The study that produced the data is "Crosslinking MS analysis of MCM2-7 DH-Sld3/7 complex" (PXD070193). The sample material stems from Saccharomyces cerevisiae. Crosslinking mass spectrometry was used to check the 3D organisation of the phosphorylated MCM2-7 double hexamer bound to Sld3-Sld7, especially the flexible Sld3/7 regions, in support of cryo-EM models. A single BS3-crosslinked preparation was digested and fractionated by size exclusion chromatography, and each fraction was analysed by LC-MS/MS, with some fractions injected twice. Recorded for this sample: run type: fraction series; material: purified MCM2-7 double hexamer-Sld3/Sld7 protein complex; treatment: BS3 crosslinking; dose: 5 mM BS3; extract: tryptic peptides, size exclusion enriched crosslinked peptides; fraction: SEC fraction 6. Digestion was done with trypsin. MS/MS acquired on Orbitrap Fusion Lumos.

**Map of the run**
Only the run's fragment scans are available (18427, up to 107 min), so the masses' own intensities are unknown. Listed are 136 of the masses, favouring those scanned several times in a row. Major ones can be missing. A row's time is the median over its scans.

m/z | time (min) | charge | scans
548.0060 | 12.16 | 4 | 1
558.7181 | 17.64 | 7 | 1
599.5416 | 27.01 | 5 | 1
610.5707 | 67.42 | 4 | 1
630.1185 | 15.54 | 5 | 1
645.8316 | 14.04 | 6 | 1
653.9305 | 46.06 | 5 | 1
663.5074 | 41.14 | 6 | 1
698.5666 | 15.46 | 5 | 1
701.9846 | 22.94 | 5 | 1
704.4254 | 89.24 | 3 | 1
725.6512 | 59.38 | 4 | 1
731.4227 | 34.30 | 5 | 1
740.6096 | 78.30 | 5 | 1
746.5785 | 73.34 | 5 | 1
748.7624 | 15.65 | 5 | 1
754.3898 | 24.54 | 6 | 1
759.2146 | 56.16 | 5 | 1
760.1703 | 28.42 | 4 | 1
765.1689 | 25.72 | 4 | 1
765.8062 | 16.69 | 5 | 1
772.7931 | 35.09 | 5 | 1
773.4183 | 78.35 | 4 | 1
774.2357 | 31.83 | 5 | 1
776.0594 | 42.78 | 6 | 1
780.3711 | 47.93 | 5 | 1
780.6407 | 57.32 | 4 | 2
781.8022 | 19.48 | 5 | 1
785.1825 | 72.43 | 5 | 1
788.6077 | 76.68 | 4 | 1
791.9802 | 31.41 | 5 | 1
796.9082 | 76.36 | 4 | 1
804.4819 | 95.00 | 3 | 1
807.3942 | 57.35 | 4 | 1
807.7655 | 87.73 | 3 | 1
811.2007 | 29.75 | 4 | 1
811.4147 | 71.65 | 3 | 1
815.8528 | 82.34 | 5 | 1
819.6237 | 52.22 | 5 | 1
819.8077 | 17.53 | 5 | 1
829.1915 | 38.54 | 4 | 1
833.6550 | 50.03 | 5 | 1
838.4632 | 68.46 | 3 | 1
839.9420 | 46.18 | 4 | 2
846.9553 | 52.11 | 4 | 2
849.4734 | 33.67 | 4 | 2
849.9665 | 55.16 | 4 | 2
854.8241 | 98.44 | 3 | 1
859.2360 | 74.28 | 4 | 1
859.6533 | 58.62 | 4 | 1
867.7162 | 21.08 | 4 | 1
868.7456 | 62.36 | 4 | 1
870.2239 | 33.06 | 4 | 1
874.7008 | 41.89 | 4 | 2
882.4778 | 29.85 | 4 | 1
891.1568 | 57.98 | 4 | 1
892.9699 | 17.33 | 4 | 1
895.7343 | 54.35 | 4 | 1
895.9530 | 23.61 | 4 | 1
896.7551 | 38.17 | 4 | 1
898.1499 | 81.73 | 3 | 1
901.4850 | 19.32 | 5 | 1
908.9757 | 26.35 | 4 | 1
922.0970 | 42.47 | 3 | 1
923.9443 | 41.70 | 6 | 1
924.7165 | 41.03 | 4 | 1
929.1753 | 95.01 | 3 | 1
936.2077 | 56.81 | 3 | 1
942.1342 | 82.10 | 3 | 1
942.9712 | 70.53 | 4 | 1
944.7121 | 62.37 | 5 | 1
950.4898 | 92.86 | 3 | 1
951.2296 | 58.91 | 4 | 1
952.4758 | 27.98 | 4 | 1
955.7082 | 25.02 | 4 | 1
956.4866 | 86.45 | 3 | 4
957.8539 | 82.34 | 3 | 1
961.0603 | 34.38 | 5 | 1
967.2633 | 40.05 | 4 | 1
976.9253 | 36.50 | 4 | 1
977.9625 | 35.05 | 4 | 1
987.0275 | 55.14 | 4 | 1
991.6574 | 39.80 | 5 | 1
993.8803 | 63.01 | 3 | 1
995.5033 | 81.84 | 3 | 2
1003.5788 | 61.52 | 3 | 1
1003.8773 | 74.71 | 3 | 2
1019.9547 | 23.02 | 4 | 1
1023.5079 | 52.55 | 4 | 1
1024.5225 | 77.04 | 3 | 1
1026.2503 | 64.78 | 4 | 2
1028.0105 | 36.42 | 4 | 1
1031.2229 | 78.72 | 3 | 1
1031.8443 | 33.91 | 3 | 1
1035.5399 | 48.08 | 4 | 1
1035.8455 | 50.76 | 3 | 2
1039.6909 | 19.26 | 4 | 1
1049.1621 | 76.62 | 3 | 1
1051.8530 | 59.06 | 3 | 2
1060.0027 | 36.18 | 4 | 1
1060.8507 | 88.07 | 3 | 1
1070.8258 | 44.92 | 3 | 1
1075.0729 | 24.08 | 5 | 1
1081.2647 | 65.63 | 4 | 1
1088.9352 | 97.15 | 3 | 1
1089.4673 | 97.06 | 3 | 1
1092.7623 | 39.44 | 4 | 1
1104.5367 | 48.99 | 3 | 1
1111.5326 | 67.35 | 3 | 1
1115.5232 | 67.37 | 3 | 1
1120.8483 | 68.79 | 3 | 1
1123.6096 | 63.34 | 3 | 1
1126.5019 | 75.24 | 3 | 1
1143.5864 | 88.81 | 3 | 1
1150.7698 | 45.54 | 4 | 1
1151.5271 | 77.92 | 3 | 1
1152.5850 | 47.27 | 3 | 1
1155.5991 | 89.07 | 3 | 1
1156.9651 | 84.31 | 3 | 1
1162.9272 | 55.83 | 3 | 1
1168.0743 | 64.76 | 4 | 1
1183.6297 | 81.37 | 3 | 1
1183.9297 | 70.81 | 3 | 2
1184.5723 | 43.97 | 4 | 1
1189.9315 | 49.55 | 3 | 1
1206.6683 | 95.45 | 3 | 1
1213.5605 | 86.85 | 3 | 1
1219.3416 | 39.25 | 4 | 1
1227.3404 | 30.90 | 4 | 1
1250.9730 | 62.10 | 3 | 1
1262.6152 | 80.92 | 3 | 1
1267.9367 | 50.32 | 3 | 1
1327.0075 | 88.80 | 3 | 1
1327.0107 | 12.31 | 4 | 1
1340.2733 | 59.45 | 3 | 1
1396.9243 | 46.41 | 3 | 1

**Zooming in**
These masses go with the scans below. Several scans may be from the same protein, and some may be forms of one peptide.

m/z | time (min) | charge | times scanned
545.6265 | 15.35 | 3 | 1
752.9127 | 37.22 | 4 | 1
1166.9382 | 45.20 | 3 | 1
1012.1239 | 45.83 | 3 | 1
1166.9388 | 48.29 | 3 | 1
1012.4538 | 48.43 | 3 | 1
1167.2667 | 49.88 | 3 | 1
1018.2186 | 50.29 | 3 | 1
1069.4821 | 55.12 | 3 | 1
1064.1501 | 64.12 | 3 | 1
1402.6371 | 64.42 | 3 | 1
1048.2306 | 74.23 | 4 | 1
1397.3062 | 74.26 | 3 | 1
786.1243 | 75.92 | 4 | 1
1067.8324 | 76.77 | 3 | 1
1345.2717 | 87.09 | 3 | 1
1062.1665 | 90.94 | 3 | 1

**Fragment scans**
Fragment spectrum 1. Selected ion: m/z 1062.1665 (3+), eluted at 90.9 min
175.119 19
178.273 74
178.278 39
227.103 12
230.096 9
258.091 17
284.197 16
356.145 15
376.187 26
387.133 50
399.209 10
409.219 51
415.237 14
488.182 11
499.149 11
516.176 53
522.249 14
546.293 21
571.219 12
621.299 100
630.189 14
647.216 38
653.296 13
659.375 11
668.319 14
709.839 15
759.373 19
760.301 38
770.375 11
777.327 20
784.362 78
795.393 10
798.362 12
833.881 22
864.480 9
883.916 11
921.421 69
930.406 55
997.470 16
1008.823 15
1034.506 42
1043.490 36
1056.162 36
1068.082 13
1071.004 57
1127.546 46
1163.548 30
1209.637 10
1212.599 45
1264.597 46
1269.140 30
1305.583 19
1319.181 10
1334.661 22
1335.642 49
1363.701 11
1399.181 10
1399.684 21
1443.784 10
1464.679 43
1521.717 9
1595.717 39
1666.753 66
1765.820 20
Peptide call: C[+57.0215]PEEMLK[+42.0106]IFDLVAMEATELHYPDYAR picked at isotope +1 [highly likely, 95%]
Fragment assignments:
175.119 19 y1
178.273 74 n/a
178.278 39 n/a
227.103 12 internal PE
230.096 9 a2
258.091 17 b2
284.197 16 internal LK[+42.0106]
356.145 15 internal PEE
376.187 26 internal IFD
387.133 50 b3
399.209 10 n/a
409.219 51 y3
415.237 14 internal MLK[+42.0106]
488.182 11 a4
499.149 11 n/a
516.176 53 b4
522.249 14 b8++
546.293 21 internal K[+42.0106]IFD
571.219 12 n/a
621.299 100 y5
630.189 14 n/a
647.216 38 b5
653.296 13 b10++
659.375 11 n/a
668.319 14 y11++
709.839 15 b11++
759.373 19 b12++
760.301 38 b6
770.375 11 internal PEEMLK[+42.0106]
777.327 20 n/a
784.362 78 y6
795.393 10 n/a
798.362 12 y13++
833.881 22 y14++
864.480 9 n/a
883.916 11 n/a
921.421 69 y7
930.406 55 b7
997.470 16 y17++
1008.823 15 n/a
1034.506 42 y8
1043.490 36 b8
1056.162 36 precursor-NH3+++
1068.082 13 n/a
1071.004 57 y18++
1127.546 46 y19++
1163.548 30 y9
1209.637 10 n/a
1212.599 45 y20++
1264.597 46 y10
1269.140 30 y21++
1305.583 19 b10
1319.181 10 n/a
1334.661 22 y22++
1335.642 49 y11
1363.701 11 n/a
1399.181 10 y23++
1399.684 21 y23++ isotope
1443.784 10 n/a
1464.679 43 y12
1521.717 9 n/a
1595.717 39 y13
1666.753 66 y14
1765.820 20 y15

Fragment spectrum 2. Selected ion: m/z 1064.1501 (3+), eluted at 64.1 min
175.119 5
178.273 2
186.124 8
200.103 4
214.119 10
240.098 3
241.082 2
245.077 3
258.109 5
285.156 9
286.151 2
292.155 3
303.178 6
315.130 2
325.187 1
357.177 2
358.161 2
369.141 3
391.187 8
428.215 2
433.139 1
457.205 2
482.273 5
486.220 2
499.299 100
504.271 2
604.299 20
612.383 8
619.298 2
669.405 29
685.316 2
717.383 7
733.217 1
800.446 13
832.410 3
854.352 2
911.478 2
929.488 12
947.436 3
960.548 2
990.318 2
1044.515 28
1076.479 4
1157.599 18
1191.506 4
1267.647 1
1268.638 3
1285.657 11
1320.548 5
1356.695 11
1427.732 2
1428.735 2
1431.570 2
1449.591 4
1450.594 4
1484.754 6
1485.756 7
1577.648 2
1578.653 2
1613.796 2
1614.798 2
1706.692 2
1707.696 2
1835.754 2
Peptide call: RNVAYIDDEDEEQEGAAQLDEMGLPVQR [highly likely, 90%]
Fragment assignments:
175.119 5 y1
178.273 2 n/a
186.124 8 internal NV-CO
200.103 4 internal AQ
214.119 10 internal NV
240.098 3 internal EQ-H2O
241.082 2 n/a
245.077 3 internal DE
258.109 5 internal EQ
285.156 9 internal NVA
286.151 2 y2-NH3
292.155 3 n/a
303.178 6 y2
315.130 2 internal QEG
325.187 1 internal PVQ
357.177 2 internal QLD
358.161 2 internal LDE
369.141 3 n/a
391.187 8 n/a
428.215 2 internal AQLD
433.139 1 internal DEMG
457.205 2 n/a
482.273 5 y4-NH3
486.220 2 internal QLDE
499.299 100 y4
504.271 2 n/a
604.299 20 n/a
612.383 8 y5
619.298 2 n/a
669.405 29 y6
685.316 2 n/a
717.383 7 n/a
733.217 1 n/a
800.446 13 y7
832.410 3 n/a
854.352 2 n/a
911.478 2 y8-H2O
929.488 12 y8
947.436 3 n/a
960.548 2 n/a
990.318 2 n/a
1044.515 28 y9
1076.479 4 n/a
1157.599 18 y10
1191.506 4 n/a
1267.647 1 y11-H2O
1268.638 3 y11-NH3
1285.657 11 y11
1320.548 5 n/a
1356.695 11 y12
1427.732 2 y13
1428.735 2 y13 isotope
1431.570 2 n/a
1449.591 4 n/a
1450.594 4 n/a
1484.754 6 y14
1485.756 7 y14 isotope
1577.648 2 n/a
1578.653 2 n/a
1613.796 2 y15
1614.798 2 y15 isotope
1706.692 2 n/a
1707.696 2 n/a
1835.754 2 n/a

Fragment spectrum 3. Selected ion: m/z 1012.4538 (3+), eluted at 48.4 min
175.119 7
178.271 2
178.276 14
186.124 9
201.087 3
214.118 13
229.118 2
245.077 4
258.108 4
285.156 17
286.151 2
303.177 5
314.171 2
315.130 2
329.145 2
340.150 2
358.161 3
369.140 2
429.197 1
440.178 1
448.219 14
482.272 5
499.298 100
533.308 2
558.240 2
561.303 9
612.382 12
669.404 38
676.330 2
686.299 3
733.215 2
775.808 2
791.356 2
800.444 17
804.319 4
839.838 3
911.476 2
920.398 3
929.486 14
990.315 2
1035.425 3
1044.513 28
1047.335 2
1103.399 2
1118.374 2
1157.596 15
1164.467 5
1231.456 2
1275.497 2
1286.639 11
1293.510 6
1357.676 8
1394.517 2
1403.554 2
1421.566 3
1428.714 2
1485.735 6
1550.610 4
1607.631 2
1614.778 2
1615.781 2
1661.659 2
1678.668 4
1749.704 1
Compared with scan 2, the neutral mass is about 155.09 Da lighter. The peaks in common include that scan's y2, y4, y5, y6, y7, y8, y9 and y10.
Peptide call: NVAYIDDEDEEQEGAAQ[+0.9840]LDEMGLPVQR [almost certain, 99%]
Fragment assignments:
175.119 7 y1
178.271 2 n/a
178.276 14 n/a
186.124 9 a2
201.087 3 internal AQ[+0.9840]
214.118 13 b2
229.118 2 internal ID
245.077 4 internal DE
258.108 4 internal EQ
285.156 17 b3
286.151 2 y2-NH3
303.177 5 y2
314.171 2 internal AQ[+0.9840]L
315.130 2 internal QEG
329.145 2 internal EGAA
340.150 2 n/a
358.161 3 internal Q[+0.9840]LD
369.140 2 n/a
429.197 1 internal AQ[+0.9840]LD
440.178 1 n/a
448.219 14 b4
482.272 5 y4-NH3
499.298 100 y4
533.308 2 a5
558.240 2 n/a
561.303 9 b5
612.382 12 y5
669.404 38 y6
676.330 2 b6
686.299 3 n/a
733.215 2 n/a
775.808 2 n/a
791.356 2 b7
800.444 17 y7
804.319 4 n/a
839.838 3 n/a
911.476 2 y8-H2O
920.398 3 b8
929.486 14 y8
990.315 2 n/a
1035.425 3 b9
1044.513 28 y9
1047.335 2 n/a
1103.399 2 n/a
1118.374 2 n/a
1157.596 15 y10
1164.467 5 b10
1231.456 2 n/a
1275.497 2 b11-H2O
1286.639 11 y11
1293.510 6 b11
1357.676 8 y12
1394.517 2 n/a
1403.554 2 b12-H2O
1421.566 3 b12
1428.714 2 y13
1485.735 6 y14
1550.610 4 b13
1607.631 2 b14
1614.778 2 y15
1615.781 2 y15 isotope
1661.659 2 n/a
1678.668 4 b15
1749.704 1 b16

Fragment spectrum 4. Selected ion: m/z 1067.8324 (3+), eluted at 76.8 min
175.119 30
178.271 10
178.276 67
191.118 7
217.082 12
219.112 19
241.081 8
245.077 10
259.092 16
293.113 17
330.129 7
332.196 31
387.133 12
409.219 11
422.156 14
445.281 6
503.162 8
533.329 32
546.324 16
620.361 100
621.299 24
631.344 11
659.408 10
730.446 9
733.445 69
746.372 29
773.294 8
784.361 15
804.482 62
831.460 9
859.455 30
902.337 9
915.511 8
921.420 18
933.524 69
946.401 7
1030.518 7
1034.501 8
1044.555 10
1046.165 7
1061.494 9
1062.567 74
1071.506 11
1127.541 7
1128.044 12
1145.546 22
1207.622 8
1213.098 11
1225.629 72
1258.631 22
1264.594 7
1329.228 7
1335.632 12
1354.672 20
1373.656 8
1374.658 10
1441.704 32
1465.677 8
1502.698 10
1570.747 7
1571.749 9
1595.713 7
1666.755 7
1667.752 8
Peptide call: C[+57.0215]PEEM[+15.9949]LK[+42.0106]IFDLVAMEATELHYPDYAR picked at isotope +2 [highly likely, 90%]
Fragment assignments:
175.119 30 y1
178.271 10 n/a
178.276 67 n/a
191.118 7 n/a
217.082 12 n/a
219.112 19 n/a
241.081 8 n/a
245.077 10 n/a
259.092 16 n/a
293.113 17 n/a
330.129 7 n/a
332.196 31 n/a
387.133 12 b3
409.219 11 y3
422.156 14 n/a
445.281 6 n/a
503.162 8 n/a
533.329 32 n/a
546.324 16 n/a
620.361 100 n/a
621.299 24 y5
631.344 11 n/a
659.408 10 n/a
730.446 9 n/a
733.445 69 n/a
746.372 29 n/a
773.294 8 n/a
784.361 15 y6
804.482 62 n/a
831.460 9 n/a
859.455 30 n/a
902.337 9 n/a
915.511 8 n/a
921.420 18 y7
933.524 69 n/a
946.401 7 b7
1030.518 7 n/a
1034.501 8 y8
1044.555 10 n/a
1046.165 7 n/a
1061.494 9 precursor-NH3+++
1062.567 74 n/a
1071.506 11 n/a
1127.541 7 y19++
1128.044 12 y19++ isotope
1145.546 22 y9-H2O
1207.622 8 n/a
1213.098 11 n/a
1225.629 72 n/a
1258.631 22 n/a
1264.594 7 y10
1329.228 7 n/a
1335.632 12 y11
1354.672 20 n/a
1373.656 8 n/a
1374.658 10 n/a
1441.704 32 n/a
1465.677 8 n/a
1502.698 10 n/a
1570.747 7 n/a
1571.749 9 n/a
1595.713 7 y13
1666.755 7 y14
1667.752 8 y14 isotope

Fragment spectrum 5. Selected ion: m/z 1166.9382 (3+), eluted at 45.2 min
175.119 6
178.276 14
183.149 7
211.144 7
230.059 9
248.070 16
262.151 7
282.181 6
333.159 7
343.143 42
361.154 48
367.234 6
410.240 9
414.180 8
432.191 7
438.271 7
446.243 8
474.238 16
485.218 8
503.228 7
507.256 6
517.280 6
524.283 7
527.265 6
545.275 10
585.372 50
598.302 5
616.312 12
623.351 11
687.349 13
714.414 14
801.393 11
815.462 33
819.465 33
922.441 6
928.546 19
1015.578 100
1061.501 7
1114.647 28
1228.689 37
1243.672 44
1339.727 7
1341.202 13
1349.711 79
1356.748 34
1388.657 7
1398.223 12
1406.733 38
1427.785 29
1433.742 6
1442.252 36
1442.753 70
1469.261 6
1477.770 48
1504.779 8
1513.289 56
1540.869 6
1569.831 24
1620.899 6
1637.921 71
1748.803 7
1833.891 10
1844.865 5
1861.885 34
Peptide call: C[+57.0215]SIIAAANPN[+0.9840]GGRYNSTLPLAQNVSLTEPILSR [almost certain, 98%]
Fragment assignments:
175.119 6 y1
178.276 14 n/a
183.149 7 internal LP-CO
211.144 7 internal LP
230.059 9 b2-H2O
248.070 16 b2
262.151 7 y2
282.181 6 internal PLA
333.159 7 a3
343.143 42 b3-H2O
361.154 48 b3
367.234 6 n/a
410.240 9 internal PLAQ
414.180 8 n/a
432.191 7 n/a
438.271 7 n/a
446.243 8 a4
474.238 16 b4
485.218 8 n/a
503.228 7 n/a
507.256 6 n/a
517.280 6 a5
524.283 7 internal PLAQN
527.265 6 b5-H2O
545.275 10 b5
585.372 50 y5
598.302 5 b6-H2O
616.312 12 b6
623.351 11 internal PLAQNV
687.349 13 b7
714.414 14 y6
801.393 11 b8
815.462 33 y7
819.465 33 y15++
922.441 6 b18-H2O++
928.546 19 y8
1015.578 100 y9
1061.501 7 n/a
1114.647 28 y10
1228.689 37 y11
1243.672 44 y23++
1339.727 7 y12-NH3
1341.202 13 y25-NH3++
1349.711 79 y25++
1356.748 34 y12
1388.657 7 n/a
1398.223 12 y26-NH3++
1406.733 38 y26++
1427.785 29 y13
1433.742 6 y27-NH3++
1442.252 36 y27++
1442.753 70 y27++ isotope
1469.261 6 y28-NH3++
1477.770 48 y28++
1504.779 8 y29-NH3++
1513.289 56 y29++
1540.869 6 y14
1569.831 24 y30++
1620.899 6 y15-NH3
1637.921 71 y15
1748.803 7 b17
1833.891 10 a18
1844.865 5 b18-NH3
1861.885 34 b18

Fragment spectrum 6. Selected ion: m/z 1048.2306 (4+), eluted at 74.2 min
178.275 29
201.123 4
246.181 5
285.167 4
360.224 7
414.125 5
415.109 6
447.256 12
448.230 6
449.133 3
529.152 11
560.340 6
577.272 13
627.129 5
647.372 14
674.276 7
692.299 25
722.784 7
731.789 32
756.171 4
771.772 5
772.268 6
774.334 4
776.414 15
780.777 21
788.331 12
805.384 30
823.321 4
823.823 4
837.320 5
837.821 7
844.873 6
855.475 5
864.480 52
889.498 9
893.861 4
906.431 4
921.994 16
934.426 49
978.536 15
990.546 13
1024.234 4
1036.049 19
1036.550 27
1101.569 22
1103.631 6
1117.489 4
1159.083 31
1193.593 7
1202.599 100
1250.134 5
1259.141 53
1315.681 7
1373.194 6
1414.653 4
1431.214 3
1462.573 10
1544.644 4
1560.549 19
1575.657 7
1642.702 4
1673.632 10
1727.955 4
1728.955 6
Peptide call: RQYEDLENS[+79.9663]DDDLLSDMDIDPLREELTLESLSNVK [highly likely, 95%]
Fragment assignments:
178.275 29 n/a
201.123 4 internal LS
246.181 5 y2
285.167 4 b2
360.224 7 y3
414.125 5 n/a
415.109 6 n/a
447.256 12 y4
448.230 6 b3
449.133 3 internal SDMD
529.152 11 n/a
560.340 6 y5
577.272 13 b4
627.129 5 n/a
647.372 14 y6
674.276 7 n/a
692.299 25 b5
722.784 7 n/a
731.789 32 b12-H3PO4++
756.171 4 n/a
771.772 5 b12-H2O++
772.268 6 b12-NH3++
774.334 4 n/a
776.414 15 y7
780.777 21 b12++
788.331 12 b13-H3PO4++
805.384 30 b6
823.321 4 n/a
823.823 4 n/a
837.320 5 b13++
837.821 7 b13++ isotope
844.873 6 b14-H3PO4++
855.475 5 y15-H2O++
864.480 52 y15++
889.498 9 y8
893.861 4 b14++
906.431 4 a7
921.994 16 y16++
934.426 49 b7
978.536 15 y17++
990.546 13 y9
1024.234 4 n/a
1036.049 19 y18++
1036.550 27 y18++ isotope
1101.569 22 y19++
1103.631 6 y10
1117.489 4 b9-H3PO4
1159.083 31 y20++
1193.593 7 y21-H2O++
1202.599 100 y21++
1250.134 5 y22-H2O++
1259.141 53 y22++
1315.681 7 y23++
1373.194 6 y24++
1414.653 4 n/a
1431.214 3 n/a
1462.573 10 b12-H3PO4
1544.644 4 n/a
1560.549 19 b12
1575.657 7 b13-H3PO4
1642.702 4 b27-NH3++
1673.632 10 b13
1727.955 4 y15
1728.955 6 y15 isotope

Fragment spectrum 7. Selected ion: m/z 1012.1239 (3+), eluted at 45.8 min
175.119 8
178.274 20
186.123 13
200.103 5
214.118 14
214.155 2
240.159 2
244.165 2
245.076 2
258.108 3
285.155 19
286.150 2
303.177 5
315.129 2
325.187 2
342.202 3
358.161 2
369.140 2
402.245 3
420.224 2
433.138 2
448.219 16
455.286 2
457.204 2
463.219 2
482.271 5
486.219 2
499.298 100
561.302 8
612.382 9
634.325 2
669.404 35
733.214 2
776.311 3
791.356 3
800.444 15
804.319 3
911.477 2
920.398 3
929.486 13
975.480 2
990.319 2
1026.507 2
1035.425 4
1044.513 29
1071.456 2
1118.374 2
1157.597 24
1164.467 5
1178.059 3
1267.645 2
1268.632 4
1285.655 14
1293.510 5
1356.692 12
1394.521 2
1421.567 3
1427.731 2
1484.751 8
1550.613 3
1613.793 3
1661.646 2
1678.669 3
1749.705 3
Against scan 3, this peptide measures about 0.99 Da lighter. Shared peaks include that scan's y2, y4, y5, y6, y7, y8, y9 and y10. Shifted by that mass: that scan's y11 to 1285.66, y12 to 1356.69, y13 to 1427.73, y14 to 1484.75, y15 to 1613.79.
Peptide call: NVAYIDDEDEEQEGAAQLDEMGLPVQR [almost certain, 99%]
Fragment assignments:
175.119 8 y1
178.274 20 n/a
186.123 13 a2
200.103 5 internal AQ
214.118 14 b2
214.155 2 n/a
240.159 2 n/a
244.165 2 n/a
245.076 2 internal DE
258.108 3 internal EQ
285.155 19 b3
286.150 2 y2-NH3
303.177 5 y2
315.129 2 internal QEG
325.187 2 internal PVQ
342.202 3 n/a
358.161 2 internal LDE
369.140 2 n/a
402.245 3 y3
420.224 2 a4
433.138 2 internal DEMG
448.219 16 b4
455.286 2 n/a
457.204 2 n/a
463.219 2 internal AYID
482.271 5 y4-NH3
486.219 2 internal QLDE
499.298 100 y4
561.302 8 b5
612.382 9 y5
634.325 2 y11-H2O++
669.404 35 y6
733.214 2 n/a
776.311 3 n/a
791.356 3 b7
800.444 15 y7
804.319 3 n/a
911.477 2 y8-H2O
920.398 3 b8
929.486 13 y8
975.480 2 n/a
990.319 2 n/a
1026.507 2 y9-H2O
1035.425 4 b9
1044.513 29 y9
1071.456 2 n/a
1118.374 2 n/a
1157.597 24 y10
1164.467 5 b10
1178.059 3 n/a
1267.645 2 y11-H2O
1268.632 4 y11-NH3
1285.655 14 y11
1293.510 5 b11
1356.692 12 y12
1394.521 2 n/a
1421.567 3 b12
1427.731 2 y13
1484.751 8 y14
1550.613 3 b13
1613.793 3 y15
1661.646 2 b15-NH3
1678.669 3 b15
1749.705 3 b16

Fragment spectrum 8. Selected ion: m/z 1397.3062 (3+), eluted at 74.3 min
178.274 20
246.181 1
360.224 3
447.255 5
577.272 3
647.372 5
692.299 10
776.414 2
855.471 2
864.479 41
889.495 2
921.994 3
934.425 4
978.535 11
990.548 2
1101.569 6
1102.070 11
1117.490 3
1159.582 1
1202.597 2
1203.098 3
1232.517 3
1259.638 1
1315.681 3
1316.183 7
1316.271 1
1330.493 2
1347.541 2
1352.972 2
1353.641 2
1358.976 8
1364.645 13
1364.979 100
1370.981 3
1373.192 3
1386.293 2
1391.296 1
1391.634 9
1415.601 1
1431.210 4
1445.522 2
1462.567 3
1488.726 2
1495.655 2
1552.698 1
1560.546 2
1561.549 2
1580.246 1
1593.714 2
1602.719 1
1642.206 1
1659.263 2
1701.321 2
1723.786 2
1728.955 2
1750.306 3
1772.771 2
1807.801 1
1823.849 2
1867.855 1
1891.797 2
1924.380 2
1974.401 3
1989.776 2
The same neutral mass as scan 6, at another charge and at about the same time. Shared peaks include scan 6's y9, y15++, y16++, y17++, y19++, y21++, y23++ and y24++.
Peptide call: RQYEDLENS[+79.9663]DDDLLSDMDIDPLREELTLESLSNVK [highly likely, 95%]
Fragment assignments:
178.274 20 n/a
246.181 1 y2
360.224 3 y3
447.255 5 y4
577.272 3 b4
647.372 5 y6
692.299 10 b5
776.414 2 y7
855.471 2 y15-H2O++
864.479 41 y15++
889.495 2 y8
921.994 3 y16++
934.425 4 b7
978.535 11 y17++
990.548 2 y9
1101.569 6 y19++
1102.070 11 y19++ isotope
1117.490 3 b9-H3PO4
1159.582 1 n/a
1202.597 2 y21++
1203.098 3 y21++ isotope
1232.517 3 b10-H3PO4
1259.638 1 n/a
1315.681 3 y23++
1316.183 7 y23++ isotope
1316.271 1 n/a
1330.493 2 b10
1347.541 2 b11-H3PO4
1352.972 2 n/a
1353.641 2 n/a
1358.976 8 n/a
1364.645 13 precursor-H3PO4+++
1364.979 100 n/a
1370.981 3 n/a
1373.192 3 y24++
1386.293 2 n/a
1391.296 1 precursor-H2O+++
1391.634 9 precursor-NH3+++
1415.601 1 n/a
1431.210 4 n/a
1445.522 2 b11
1462.567 3 b12-H3PO4
1488.726 2 n/a
1495.655 2 n/a
1552.698 1 n/a
1560.546 2 b12
1561.549 2 b12 isotope
1580.246 1 n/a
1593.714 2 n/a
1602.719 1 n/a
1642.206 1 b27-H2O++
1659.263 2 n/a
1701.321 2 n/a
1723.786 2 n/a
1728.955 2 n/a
1750.306 3 n/a
1772.771 2 n/a
1807.801 1 n/a
1823.849 2 n/a
1867.855 1 n/a
1891.797 2 n/a
1924.380 2 n/a
1974.401 3 n/a
1989.776 2 n/a

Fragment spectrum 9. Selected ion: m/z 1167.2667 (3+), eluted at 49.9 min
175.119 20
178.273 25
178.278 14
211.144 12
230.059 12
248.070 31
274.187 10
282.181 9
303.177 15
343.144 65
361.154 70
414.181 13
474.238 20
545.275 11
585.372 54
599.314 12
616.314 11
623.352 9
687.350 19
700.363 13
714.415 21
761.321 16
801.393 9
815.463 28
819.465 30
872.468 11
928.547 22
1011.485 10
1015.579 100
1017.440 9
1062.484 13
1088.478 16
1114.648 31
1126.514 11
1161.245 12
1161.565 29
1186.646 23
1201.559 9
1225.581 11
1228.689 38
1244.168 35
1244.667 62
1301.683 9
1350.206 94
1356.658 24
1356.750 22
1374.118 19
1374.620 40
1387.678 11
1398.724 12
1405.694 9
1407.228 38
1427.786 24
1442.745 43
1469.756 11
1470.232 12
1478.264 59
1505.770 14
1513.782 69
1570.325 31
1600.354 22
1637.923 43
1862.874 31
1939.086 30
Against scan 5, this peptide measures about 0.99 Da heavier. Recurring here: that scan's y8, y9, y10, y11, y12, y13, y15 and y15++. Moved by the same mass, divided by the ion's charge: that scan's b18 to 1862.87, y23++ to 1244.17, y25++ to 1350.21, y26++ to 1407.23, y27++ to 1442.75.
Peptide call: C[+57.0215]SIIAAANPN[+0.9840]GGRYN[+0.9840]STLPLAQNVSLTEPILSR [highly likely, 95%]
Fragment assignments:
175.119 20 y1
178.273 25 n/a
178.278 14 n/a
211.144 12 internal LP
230.059 12 b2-H2O
248.070 31 b2
274.187 10 n/a
282.181 9 internal PLA
303.177 15 n/a
343.144 65 b3-H2O
361.154 70 b3
414.181 13 n/a
474.238 20 b4
545.275 11 b5
585.372 54 y5
599.314 12 n/a
616.314 11 b6
623.352 9 internal PLAQNV
687.350 19 b7
700.363 13 n/a
714.415 21 y6
761.321 16 n/a
801.393 9 b8
815.463 28 y7
819.465 30 y15++
872.468 11 n/a
928.547 22 y8
1011.485 10 n/a
1015.579 100 y9
1017.440 9 n/a
1062.484 13 n/a
1088.478 16 n/a
1114.648 31 y10
1126.514 11 n/a
1161.245 12 n/a
1161.565 29 n/a
1186.646 23 n/a
1201.559 9 n/a
1225.581 11 n/a
1228.689 38 y11
1244.168 35 y23++
1244.667 62 y23++ isotope
1301.683 9 y24++
1350.206 94 y25++
1356.658 24 n/a
1356.750 22 y12
1374.118 19 n/a
1374.620 40 n/a
1387.678 11 n/a
1398.724 12 y26-NH3++
1405.694 9 n/a
1407.228 38 y26++
1427.786 24 y13
1442.745 43 y27++
1469.756 11 y28-NH3++
1470.232 12 n/a
1478.264 59 y28++
1505.770 14 n/a
1513.782 69 y29++
1570.325 31 y30++
1600.354 22 n/a
1637.923 43 y15
1862.874 31 b18
1939.086 30 y18

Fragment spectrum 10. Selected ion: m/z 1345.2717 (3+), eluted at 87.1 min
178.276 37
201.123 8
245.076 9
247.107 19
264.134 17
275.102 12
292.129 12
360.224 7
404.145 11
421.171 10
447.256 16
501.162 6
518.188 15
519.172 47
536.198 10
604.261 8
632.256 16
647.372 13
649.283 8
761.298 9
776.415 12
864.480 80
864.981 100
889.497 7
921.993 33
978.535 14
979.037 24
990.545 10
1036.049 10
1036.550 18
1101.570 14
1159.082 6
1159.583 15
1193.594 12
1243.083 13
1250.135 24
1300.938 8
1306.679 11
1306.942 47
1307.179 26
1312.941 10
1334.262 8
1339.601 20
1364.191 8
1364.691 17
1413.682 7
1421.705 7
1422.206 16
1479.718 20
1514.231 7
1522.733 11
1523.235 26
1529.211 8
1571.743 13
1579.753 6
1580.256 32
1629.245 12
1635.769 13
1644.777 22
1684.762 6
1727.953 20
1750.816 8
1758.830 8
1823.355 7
Against scan 6, the neutral mass is about 156.10 Da lighter. Recurring here: scan 6's y9, y15, y15++, y16++, y17++, y18++, y19++ and y20++. Shifted by that mass: scan 6's b3 to 292.13 (b2 here), b4 to 421.17 (b3 here), b5 to 536.20 (b4 here), b6 to 649.28 (b5 here).
Peptide call: QYEDLENSDDDLLS[+79.9663]DMDIDPLREELTLESLSNVK [almost certain, 98%]
Fragment assignments:
178.276 37 n/a
201.123 8 internal SL
245.076 9 internal ED
247.107 19 n/a
264.134 17 a2
275.102 12 b2-NH3
292.129 12 b2
360.224 7 y3
404.145 11 b3-NH3
421.171 10 b3
447.256 16 y4
501.162 6 n/a
518.188 15 b4-H2O
519.172 47 b4-NH3
536.198 10 b4
604.261 8 n/a
632.256 16 b5-NH3
647.372 13 y6
649.283 8 b5
761.298 9 b6-NH3
776.415 12 y7
864.480 80 y15++
864.981 100 y15++ isotope
889.497 7 y8
921.993 33 y16++
978.535 14 y17++
979.037 24 y17++ isotope
990.545 10 y9
1036.049 10 y18++
1036.550 18 y18++ isotope
1101.570 14 y19++
1159.082 6 y20++
1159.583 15 y20++ isotope
1193.594 12 y21-H3PO4++
1243.083 13 n/a
1250.135 24 y22-H3PO4++
1300.938 8 n/a
1306.679 11 y23-H3PO4++
1306.942 47 n/a
1307.179 26 y23-H3PO4++ isotope
1312.941 10 n/a
1334.262 8 n/a
1339.601 20 precursor-NH3+++
1364.191 8 y24-H3PO4++
1364.691 17 y24-H3PO4++ isotope
1413.682 7 n/a
1421.705 7 y25-H3PO4++
1422.206 16 y25-H3PO4++ isotope
1479.718 20 n/a
1514.231 7 n/a
1522.733 11 y27-H3PO4++
1523.235 26 y27-H3PO4++ isotope
1529.211 8 n/a
1571.743 13 n/a
1579.753 6 y28-H3PO4++
1580.256 32 n/a
1629.245 12 n/a
1635.769 13 n/a
1644.777 22 n/a
1684.762 6 y29-NH3++
1727.953 20 y15
1750.816 8 n/a
1758.830 8 n/a
1823.355 7 n/a

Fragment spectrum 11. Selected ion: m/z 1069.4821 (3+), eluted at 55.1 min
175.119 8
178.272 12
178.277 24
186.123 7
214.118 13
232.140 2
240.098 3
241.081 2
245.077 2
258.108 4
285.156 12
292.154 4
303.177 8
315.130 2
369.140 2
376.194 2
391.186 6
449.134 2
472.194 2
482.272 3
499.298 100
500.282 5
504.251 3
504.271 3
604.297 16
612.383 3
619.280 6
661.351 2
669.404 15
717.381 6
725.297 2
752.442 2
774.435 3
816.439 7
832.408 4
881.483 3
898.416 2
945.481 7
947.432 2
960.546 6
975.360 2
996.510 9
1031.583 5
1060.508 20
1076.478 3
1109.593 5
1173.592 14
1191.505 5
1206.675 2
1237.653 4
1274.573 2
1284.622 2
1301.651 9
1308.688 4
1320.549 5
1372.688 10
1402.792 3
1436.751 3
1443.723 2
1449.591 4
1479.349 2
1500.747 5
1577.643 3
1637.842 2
Relative to scan 2, this peptide measures about 16.00 Da heavier. Recurring here: that scan's y1, y2, y4, y5 and y6. Moved by the same mass: that scan's y7 to 816.44, y8 to 945.48, y9 to 1060.51, y10 to 1173.59, y11 to 1301.65.
Peptide call: RNVAYIDDEDEEQEGAAQLDEM[+15.9949]GLPVQR [highly likely, 90%]
Fragment assignments:
175.119 8 y1
178.272 12 n/a
178.277 24 n/a
186.123 7 internal NV-CO
214.118 13 internal NV
232.140 2 n/a
240.098 3 internal EQ-H2O
241.081 2 n/a
245.077 2 internal DE
258.108 4 internal EQ
285.156 12 internal NVA
292.154 4 n/a
303.177 8 y2
315.130 2 internal QEG
369.140 2 n/a
376.194 2 n/a
391.186 6 n/a
449.134 2 internal DEM[+15.9949]G
472.194 2 n/a
482.272 3 y4-NH3
499.298 100 y4
500.282 5 n/a
504.251 3 n/a
504.271 3 n/a
604.297 16 n/a
612.383 3 y5
619.280 6 n/a
661.351 2 n/a
669.404 15 y6
717.381 6 n/a
725.297 2 n/a
752.442 2 y7-CH4SO
774.435 3 n/a
816.439 7 y7
832.408 4 n/a
881.483 3 y8-CH4SO
898.416 2 n/a
945.481 7 y8
947.432 2 n/a
960.546 6 n/a
975.360 2 n/a
996.510 9 y9-CH4SO
1031.583 5 n/a
1060.508 20 y9
1076.478 3 n/a
1109.593 5 y10-CH4SO
1173.592 14 y10
1191.505 5 n/a
1206.675 2 n/a
1237.653 4 y11-CH4SO
1274.573 2 n/a
1284.622 2 y11-NH3
1301.651 9 y11
1308.688 4 y12-CH4SO
1320.549 5 n/a
1372.688 10 y12
1402.792 3 n/a
1436.751 3 y14-CH4SO
1443.723 2 y13
1449.591 4 n/a
1479.349 2 n/a
1500.747 5 y14
1577.643 3 n/a
1637.842 2 n/a

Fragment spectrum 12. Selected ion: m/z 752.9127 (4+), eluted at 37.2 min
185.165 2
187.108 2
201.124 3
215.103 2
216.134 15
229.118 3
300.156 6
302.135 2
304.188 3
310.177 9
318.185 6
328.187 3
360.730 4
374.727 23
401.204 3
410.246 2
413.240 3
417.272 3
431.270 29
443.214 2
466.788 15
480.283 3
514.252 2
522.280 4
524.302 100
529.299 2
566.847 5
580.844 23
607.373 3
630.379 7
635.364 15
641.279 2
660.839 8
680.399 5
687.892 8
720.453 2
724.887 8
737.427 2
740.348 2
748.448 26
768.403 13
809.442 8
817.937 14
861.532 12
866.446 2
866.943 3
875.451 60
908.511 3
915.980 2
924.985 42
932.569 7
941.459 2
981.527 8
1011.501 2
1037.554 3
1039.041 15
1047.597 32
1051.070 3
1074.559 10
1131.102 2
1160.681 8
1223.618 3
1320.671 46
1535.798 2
Peptide call: HREVILLADLVDVSKPGEEVEVTGIYK [almost certain, 99%]
Fragment assignments:
185.165 2 n/a
187.108 2 internal VS
201.124 3 internal VT
215.103 2 internal VD
216.134 15 internal SK
229.118 3 internal EV
300.156 6 internal LAD
302.135 2 internal DVS
304.188 3 n/a
310.177 9 y2
318.185 6 b5++
328.187 3 internal DLV
360.730 4 n/a
374.727 23 b6++
401.204 3 internal VDVS
410.246 2 n/a
413.240 3 internal LLAD
417.272 3 n/a
431.270 29 b7++
443.214 2 internal DLVD
466.788 15 b8++
480.283 3 y4
514.252 2 n/a
522.280 4 b4
524.302 100 b9++
529.299 2 n/a
566.847 5 n/a
580.844 23 b10++
607.373 3 n/a
630.379 7 b11++
635.364 15 b5
641.279 2 internal PGEEVE
660.839 8 y12++
680.399 5 y6
687.892 8 b12++
720.453 2 a6
724.887 8 y13++
737.427 2 b13++
740.348 2 n/a
748.448 26 b6
768.403 13 y14++
809.442 8 y7
817.937 14 y15++
861.532 12 b7
866.446 2 y16-H2O++
866.943 3 y16-NH3++
875.451 60 y16++
908.511 3 y8
915.980 2 y17-H2O++
924.985 42 y17++
932.569 7 b8
941.459 2 n/a
981.527 8 y18++
1011.501 2 n/a
1037.554 3 y9
1039.041 15 y19++
1047.597 32 b9
1051.070 3 b19++
1074.559 10 y20++
1131.102 2 y21++
1160.681 8 b10
1223.618 3 y11
1320.671 46 y12
1535.798 2 y14

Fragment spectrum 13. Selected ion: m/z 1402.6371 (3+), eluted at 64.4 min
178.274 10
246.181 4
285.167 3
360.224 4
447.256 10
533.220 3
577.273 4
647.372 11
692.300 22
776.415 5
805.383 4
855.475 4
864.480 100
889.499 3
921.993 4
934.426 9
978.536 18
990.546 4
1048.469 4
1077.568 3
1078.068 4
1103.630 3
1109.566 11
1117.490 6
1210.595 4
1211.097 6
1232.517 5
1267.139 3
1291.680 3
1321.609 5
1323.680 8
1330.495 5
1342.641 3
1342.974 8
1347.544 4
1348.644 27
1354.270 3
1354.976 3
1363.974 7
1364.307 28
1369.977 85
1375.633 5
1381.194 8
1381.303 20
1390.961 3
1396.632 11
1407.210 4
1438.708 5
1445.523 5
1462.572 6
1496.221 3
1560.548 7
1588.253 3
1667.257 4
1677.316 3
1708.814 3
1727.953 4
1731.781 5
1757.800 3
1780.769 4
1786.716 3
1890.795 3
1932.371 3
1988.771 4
Relative to scan 8, this peptide measures about 15.99 Da heavier. Shared peaks include scan 8's y4, y6, y7, y8, y9, y15++, y16++ and y17++. Shifted by that mass, divided by the ion's charge: scan 8's y19++ to 1109.57, y21++ to 1210.60, y23++ to 1323.68, y24++ to 1381.19.
Peptide call: RQYEDLENS[+79.9663]DDDLLSDM[+15.9949]DIDPLREELTLESLSNVK [almost certain, 99%]
Fragment assignments:
178.274 10 n/a
246.181 4 y2
285.167 3 b2
360.224 4 y3
447.256 10 y4
533.220 3 n/a
577.273 4 b4
647.372 11 y6
692.300 22 b5
776.415 5 y7
805.383 4 b6
855.475 4 y15-H2O++
864.480 100 y15++
889.499 3 y8
921.993 4 y16++
934.426 9 b7
978.536 18 y17++
990.546 4 y9
1048.469 4 b8
1077.568 3 y19-CH4SO++
1078.068 4 y19-CH4SO++ isotope
1103.630 3 y10
1109.566 11 y19++
1117.490 6 b9-H3PO4
1210.595 4 y21++
1211.097 6 y21++ isotope
1232.517 5 b10-H3PO4
1267.139 3 y22++
1291.680 3 y23-CH4SO++
1321.609 5 n/a
1323.680 8 y23++
1330.495 5 b10
1342.641 3 n/a
1342.974 8 n/a
1347.544 4 b11-H3PO4
1348.644 27 n/a
1354.270 3 n/a
1354.976 3 n/a
1363.974 7 n/a
1364.307 28 n/a
1369.977 85 precursor-H3PO4+++
1375.633 5 n/a
1381.194 8 y24++
1381.303 20 precursor-CH4SO+++
1390.961 3 n/a
1396.632 11 precursor-H2O+++
1407.210 4 n/a
1438.708 5 y25++
1445.523 5 b11
1462.572 6 b12-H3PO4
1496.221 3 y26++
1560.548 7 b12
1588.253 3 n/a
1667.257 4 n/a
1677.316 3 n/a
1708.814 3 y30-H3PO4++
1727.953 4 y15
1731.781 5 n/a
1757.800 3 y30++
1780.769 4 n/a
1786.716 3 b14
1890.795 3 b16-H3PO4
1932.371 3 n/a
1988.771 4 b16

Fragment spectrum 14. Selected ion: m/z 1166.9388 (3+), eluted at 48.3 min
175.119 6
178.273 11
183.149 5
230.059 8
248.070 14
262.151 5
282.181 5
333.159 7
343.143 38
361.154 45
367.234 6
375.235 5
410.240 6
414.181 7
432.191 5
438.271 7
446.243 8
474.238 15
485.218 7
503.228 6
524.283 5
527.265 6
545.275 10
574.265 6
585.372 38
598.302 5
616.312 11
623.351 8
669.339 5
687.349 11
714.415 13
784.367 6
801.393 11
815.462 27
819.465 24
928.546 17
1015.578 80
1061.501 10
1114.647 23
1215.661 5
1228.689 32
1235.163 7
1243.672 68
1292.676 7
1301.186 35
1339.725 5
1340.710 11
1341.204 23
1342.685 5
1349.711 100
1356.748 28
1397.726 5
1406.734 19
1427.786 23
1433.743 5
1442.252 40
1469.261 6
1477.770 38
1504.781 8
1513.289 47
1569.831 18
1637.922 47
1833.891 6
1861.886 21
The same precursor as scan 5, but 3 min later. The peaks in common include that scan's y15++, y23++, y25++, y26++, y27++, y28++, y29++ and y30++.
Peptide call: C[+57.0215]SIIAAANPN[+0.9840]GGRYNSTLPLAQNVSLTEPILSR [almost certain, 98%]
Fragment assignments:
175.119 6 y1
178.273 11 n/a
183.149 5 n/a
230.059 8 b2-H2O
248.070 14 b2
262.151 5 y2
282.181 5 internal PLA
333.159 7 a3
343.143 38 b3-H2O
361.154 45 b3
367.234 6 n/a
375.235 5 y3
410.240 6 internal PLAQ
414.181 7 n/a
432.191 5 n/a
438.271 7 n/a
446.243 8 a4
474.238 15 b4
485.218 7 n/a
503.228 6 n/a
524.283 5 internal PLAQN
527.265 6 b5-H2O
545.275 10 b5
574.265 6 n/a
585.372 38 y5
598.302 5 b6-H2O
616.312 11 b6
623.351 8 internal PLAQNV
669.339 5 b7-H2O
687.349 11 b7
714.415 13 y6
784.367 6 b8-NH3
801.393 11 b8
815.462 27 y7
819.465 24 y15++
928.546 17 y8
1015.578 80 y9
1061.501 10 n/a
1114.647 23 y10
1215.661 5 n/a
1228.689 32 y11
1235.163 7 y23-NH3++
1243.672 68 y23++
1292.676 7 y24-NH3++
1301.186 35 y24++
1339.725 5 y12-NH3
1340.710 11 y25-H2O++
1341.204 23 y25-NH3++
1342.685 5 b26++
1349.711 100 y25++
1356.748 28 y12
1397.726 5 y26-H2O++
1406.734 19 y26++
1427.786 23 y13
1433.743 5 y27-NH3++
1442.252 40 y27++
1469.261 6 y28-NH3++
1477.770 38 y28++
1504.781 8 y29-NH3++
1513.289 47 y29++
1569.831 18 y30++
1637.922 47 y15
1833.891 6 a18
1861.886 21 b18

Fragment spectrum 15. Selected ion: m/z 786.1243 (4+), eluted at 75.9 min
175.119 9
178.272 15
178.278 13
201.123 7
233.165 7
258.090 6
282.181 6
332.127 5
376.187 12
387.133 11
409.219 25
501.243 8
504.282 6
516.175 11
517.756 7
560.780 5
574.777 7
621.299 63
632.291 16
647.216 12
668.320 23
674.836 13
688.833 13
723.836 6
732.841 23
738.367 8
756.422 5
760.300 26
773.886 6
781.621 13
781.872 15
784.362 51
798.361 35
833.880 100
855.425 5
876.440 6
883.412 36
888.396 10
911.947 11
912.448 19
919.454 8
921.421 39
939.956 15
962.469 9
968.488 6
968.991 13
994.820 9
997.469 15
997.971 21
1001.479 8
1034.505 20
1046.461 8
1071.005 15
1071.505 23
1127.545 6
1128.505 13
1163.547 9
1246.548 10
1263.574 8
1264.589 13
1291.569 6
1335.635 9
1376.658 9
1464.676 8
Peptide call: C[+57.0215]PEEMLKIFDLVAMEATELHYPDYAR [almost certain, 98%]
Fragment assignments:
175.119 9 y1
178.272 15 n/a
178.278 13 n/a
201.123 7 n/a
233.165 7 n/a
258.090 6 b2
282.181 6 n/a
332.127 5 internal AME
376.187 12 internal IFD
387.133 11 b3
409.219 25 y3
501.243 8 b8++
504.282 6 internal KIFD
516.175 11 b4
517.756 7 y8++
560.780 5 n/a
574.777 7 b9++
621.299 63 y5
632.291 16 b10++
647.216 12 b5
668.320 23 y11++
674.836 13 n/a
688.833 13 b11++
723.836 6 y12-H2O++
732.841 23 y12++
738.367 8 b12++
756.422 5 n/a
760.300 26 b6
773.886 6 b13++
781.621 13 precursor-H2O++++
781.872 15 precursor-NH3++++
784.362 51 y6
798.361 35 y13++
833.880 100 y14++
855.425 5 n/a
876.440 6 n/a
883.412 36 y15++
888.396 10 b7
911.947 11 n/a
912.448 19 n/a
919.454 8 n/a
921.421 39 y7
939.956 15 y16++
962.469 9 n/a
968.488 6 n/a
968.991 13 n/a
994.820 9 n/a
997.469 15 y17++
997.971 21 y17++ isotope
1001.479 8 b8
1034.505 20 y8
1046.461 8 n/a
1071.005 15 y18++
1071.505 23 y18++ isotope
1127.545 6 y19++
1128.505 13 n/a
1163.547 9 y9
1246.548 10 b10-NH3
1263.574 8 b10
1264.589 13 y10
1291.569 6 n/a
1335.635 9 y11
1376.658 9 b11
1464.676 8 y12

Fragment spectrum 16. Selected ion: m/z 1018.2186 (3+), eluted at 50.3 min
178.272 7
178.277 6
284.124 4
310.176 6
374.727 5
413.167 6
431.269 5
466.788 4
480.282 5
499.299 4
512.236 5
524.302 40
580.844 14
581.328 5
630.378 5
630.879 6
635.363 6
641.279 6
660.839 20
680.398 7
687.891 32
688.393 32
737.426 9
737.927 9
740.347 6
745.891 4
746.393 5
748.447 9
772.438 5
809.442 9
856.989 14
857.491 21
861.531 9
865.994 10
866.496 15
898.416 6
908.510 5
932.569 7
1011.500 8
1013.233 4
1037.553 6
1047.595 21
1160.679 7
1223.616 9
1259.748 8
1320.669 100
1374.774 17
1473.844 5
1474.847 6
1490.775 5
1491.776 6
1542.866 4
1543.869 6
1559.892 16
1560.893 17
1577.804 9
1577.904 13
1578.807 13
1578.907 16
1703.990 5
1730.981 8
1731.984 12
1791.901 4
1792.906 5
Peptide call: HREVILLADLVDVSK[+42.0106]PGEEVEVTGIYK picked at isotope +2 [almost certain, 99%]
Fragment assignments:
178.272 7 n/a
178.277 6 n/a
284.124 4 internal PGE
310.176 6 y2
374.727 5 b6++
413.167 6 internal PGEE
431.269 5 b7++
466.788 4 b8++
480.282 5 y4
499.299 4 n/a
512.236 5 internal PGEEV
524.302 40 b9++
580.844 14 b10++
581.328 5 y5
630.378 5 b11++
630.879 6 b11++ isotope
635.363 6 b5
641.279 6 internal PGEEVE
660.839 20 y12++
680.398 7 y6
687.891 32 b12++
688.393 32 b12++ isotope
737.426 9 b13++
737.927 9 b13++ isotope
740.347 6 n/a
745.891 4 y13++
746.393 5 y13++ isotope
748.447 9 b6
772.438 5 n/a
809.442 9 y7
856.989 14 b15-H2O++
857.491 21 b15-H2O++ isotope
861.531 9 b7
865.994 10 b15++
866.496 15 b15++ isotope
898.416 6 n/a
908.510 5 y8
932.569 7 b8
1011.500 8 n/a
1013.233 4 n/a
1037.553 6 y9
1047.595 21 b9
1160.679 7 b10
1223.616 9 y11
1259.748 8 b11
1320.669 100 y12
1374.774 17 b12
1473.844 5 b13
1474.847 6 b13 isotope
1490.775 5 y13
1491.776 6 y13 isotope
1542.866 4 b14-H2O
1543.869 6 b14-H2O isotope
1559.892 16 n/a
1560.893 17 n/a
1577.804 9 y14
1577.904 13 n/a
1578.807 13 y14 isotope
1578.907 16 n/a
1703.990 5 n/a
1730.981 8 b15
1731.984 12 b15 isotope
1791.901 4 y16
1792.906 5 y16 isotope

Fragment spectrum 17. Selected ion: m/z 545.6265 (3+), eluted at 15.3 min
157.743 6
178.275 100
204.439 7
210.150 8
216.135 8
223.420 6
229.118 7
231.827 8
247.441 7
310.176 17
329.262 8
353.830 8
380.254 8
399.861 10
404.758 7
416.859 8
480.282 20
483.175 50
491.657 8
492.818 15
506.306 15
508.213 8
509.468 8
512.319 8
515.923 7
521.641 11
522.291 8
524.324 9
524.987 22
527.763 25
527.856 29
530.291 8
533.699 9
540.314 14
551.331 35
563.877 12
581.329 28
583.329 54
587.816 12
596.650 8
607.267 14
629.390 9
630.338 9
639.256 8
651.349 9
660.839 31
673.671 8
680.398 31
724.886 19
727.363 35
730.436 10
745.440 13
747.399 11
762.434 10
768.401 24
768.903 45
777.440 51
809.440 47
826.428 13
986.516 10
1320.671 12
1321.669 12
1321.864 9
Compared with scan 12, the neutral mass is about 1373.76 Da lighter. The peaks in common include that scan's y2, y4, y6, y7, y12, y12++, y13++ and y14++.
Peptide call: VSKPGEEVEVTGIYK [almost certain, 99%]
Fragment assignments:
157.743 6 n/a
178.275 100 n/a
204.439 7 n/a
210.150 8 n/a
216.135 8 n/a
223.420 6 n/a
229.118 7 n/a
231.827 8 n/a
247.441 7 n/a
310.176 17 y2
329.262 8 n/a
353.830 8 n/a
380.254 8 n/a
399.861 10 n/a
404.758 7 n/a
416.859 8 n/a
480.282 20 y4
483.175 50 n/a
491.657 8 n/a
492.818 15 n/a
506.306 15 n/a
508.213 8 n/a
509.468 8 n/a
512.319 8 n/a
515.923 7 n/a
521.641 11 n/a
522.291 8 n/a
524.324 9 n/a
524.987 22 n/a
527.763 25 n/a
527.856 29 n/a
530.291 8 n/a
533.699 9 n/a
540.314 14 n/a
551.331 35 n/a
563.877 12 n/a
581.329 28 y5
583.329 54 n/a
587.816 12 n/a
596.650 8 n/a
607.267 14 n/a
629.390 9 n/a
630.338 9 n/a
639.256 8 n/a
651.349 9 n/a
660.839 31 y12++
673.671 8 n/a
680.398 31 y6
724.886 19 y13++
727.363 35 b7
730.436 10 n/a
745.440 13 n/a
747.399 11 n/a
762.434 10 n/a
768.401 24 y14++
768.903 45 n/a
777.440 51 n/a
809.440 47 y7
826.428 13 b8
986.516 10 n/a
1320.671 12 y12
1321.669 12 y12 isotope
1321.864 9 n/a

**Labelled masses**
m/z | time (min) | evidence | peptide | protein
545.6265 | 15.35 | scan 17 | VSKPGEEVEVTGIYK | MCM2
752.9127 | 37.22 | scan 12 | HREVILLADLVDVSKPGEEVEVTGIYK | MCM2
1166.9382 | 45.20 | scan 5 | C[+57.0215]SIIAAANPN[+0.9840]GGRYNSTLPLAQNVSLTEPILSR | MCM2
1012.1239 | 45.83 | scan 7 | NVAYIDDEDEEQEGAAQLDEMGLPVQR | MCM2
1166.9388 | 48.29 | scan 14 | C[+57.0215]SIIAAANPN[+0.9840]GGRYNSTLPLAQNVSLTEPILSR | MCM2
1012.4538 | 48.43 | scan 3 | NVAYIDDEDEEQEGAAQ[+0.9840]LDEMGLPVQR | MCM2
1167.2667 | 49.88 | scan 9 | C[+57.0215]SIIAAANPN[+0.9840]GGRYN[+0.9840]STLPLAQNVSLTEPILSR | MCM2
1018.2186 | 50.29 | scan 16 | HREVILLADLVDVSK[+42.0106]PGEEVEVTGIYK picked at isotope +2 | MCM2
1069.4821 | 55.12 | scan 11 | RNVAYIDDEDEEQEGAAQLDEM[+15.9949]GLPVQR | MCM2
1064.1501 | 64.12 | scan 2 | RNVAYIDDEDEEQEGAAQLDEMGLPVQR | MCM2
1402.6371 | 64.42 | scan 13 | RQYEDLENS[+79.9663]DDDLLSDM[+15.9949]DIDPLREELTLESLSNVK | MCM2
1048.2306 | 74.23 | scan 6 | RQYEDLENS[+79.9663]DDDLLSDMDIDPLREELTLESLSNVK | MCM2
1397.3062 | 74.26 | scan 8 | RQYEDLENS[+79.9663]DDDLLSDMDIDPLREELTLESLSNVK | MCM2
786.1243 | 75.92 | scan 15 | C[+57.0215]PEEMLKIFDLVAMEATELHYPDYAR | MCM2
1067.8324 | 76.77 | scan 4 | C[+57.0215]PEEM[+15.9949]LK[+42.0106]IFDLVAMEATELHYPDYAR picked at isotope +2 | MCM2
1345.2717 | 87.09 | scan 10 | QYEDLENSDDDLLS[+79.9663]DMDIDPLREELTLESLSNVK | MCM2
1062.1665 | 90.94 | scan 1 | C[+57.0215]PEEMLK[+42.0106]IFDLVAMEATELHYPDYAR picked at isotope +1 | MCM2

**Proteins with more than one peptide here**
- Scans 1, 2, 3, 4, 5, 6, 7, 8, 9, 10, 11, 12, 13, 14, 15, 16 and 17: 8 peptides of DNA replication licensing factor MCM2 (MCM2, P29469). These scans cover residues 124-151, 156-190, 263-288, 405-431 and 644-676 of its 868 residues.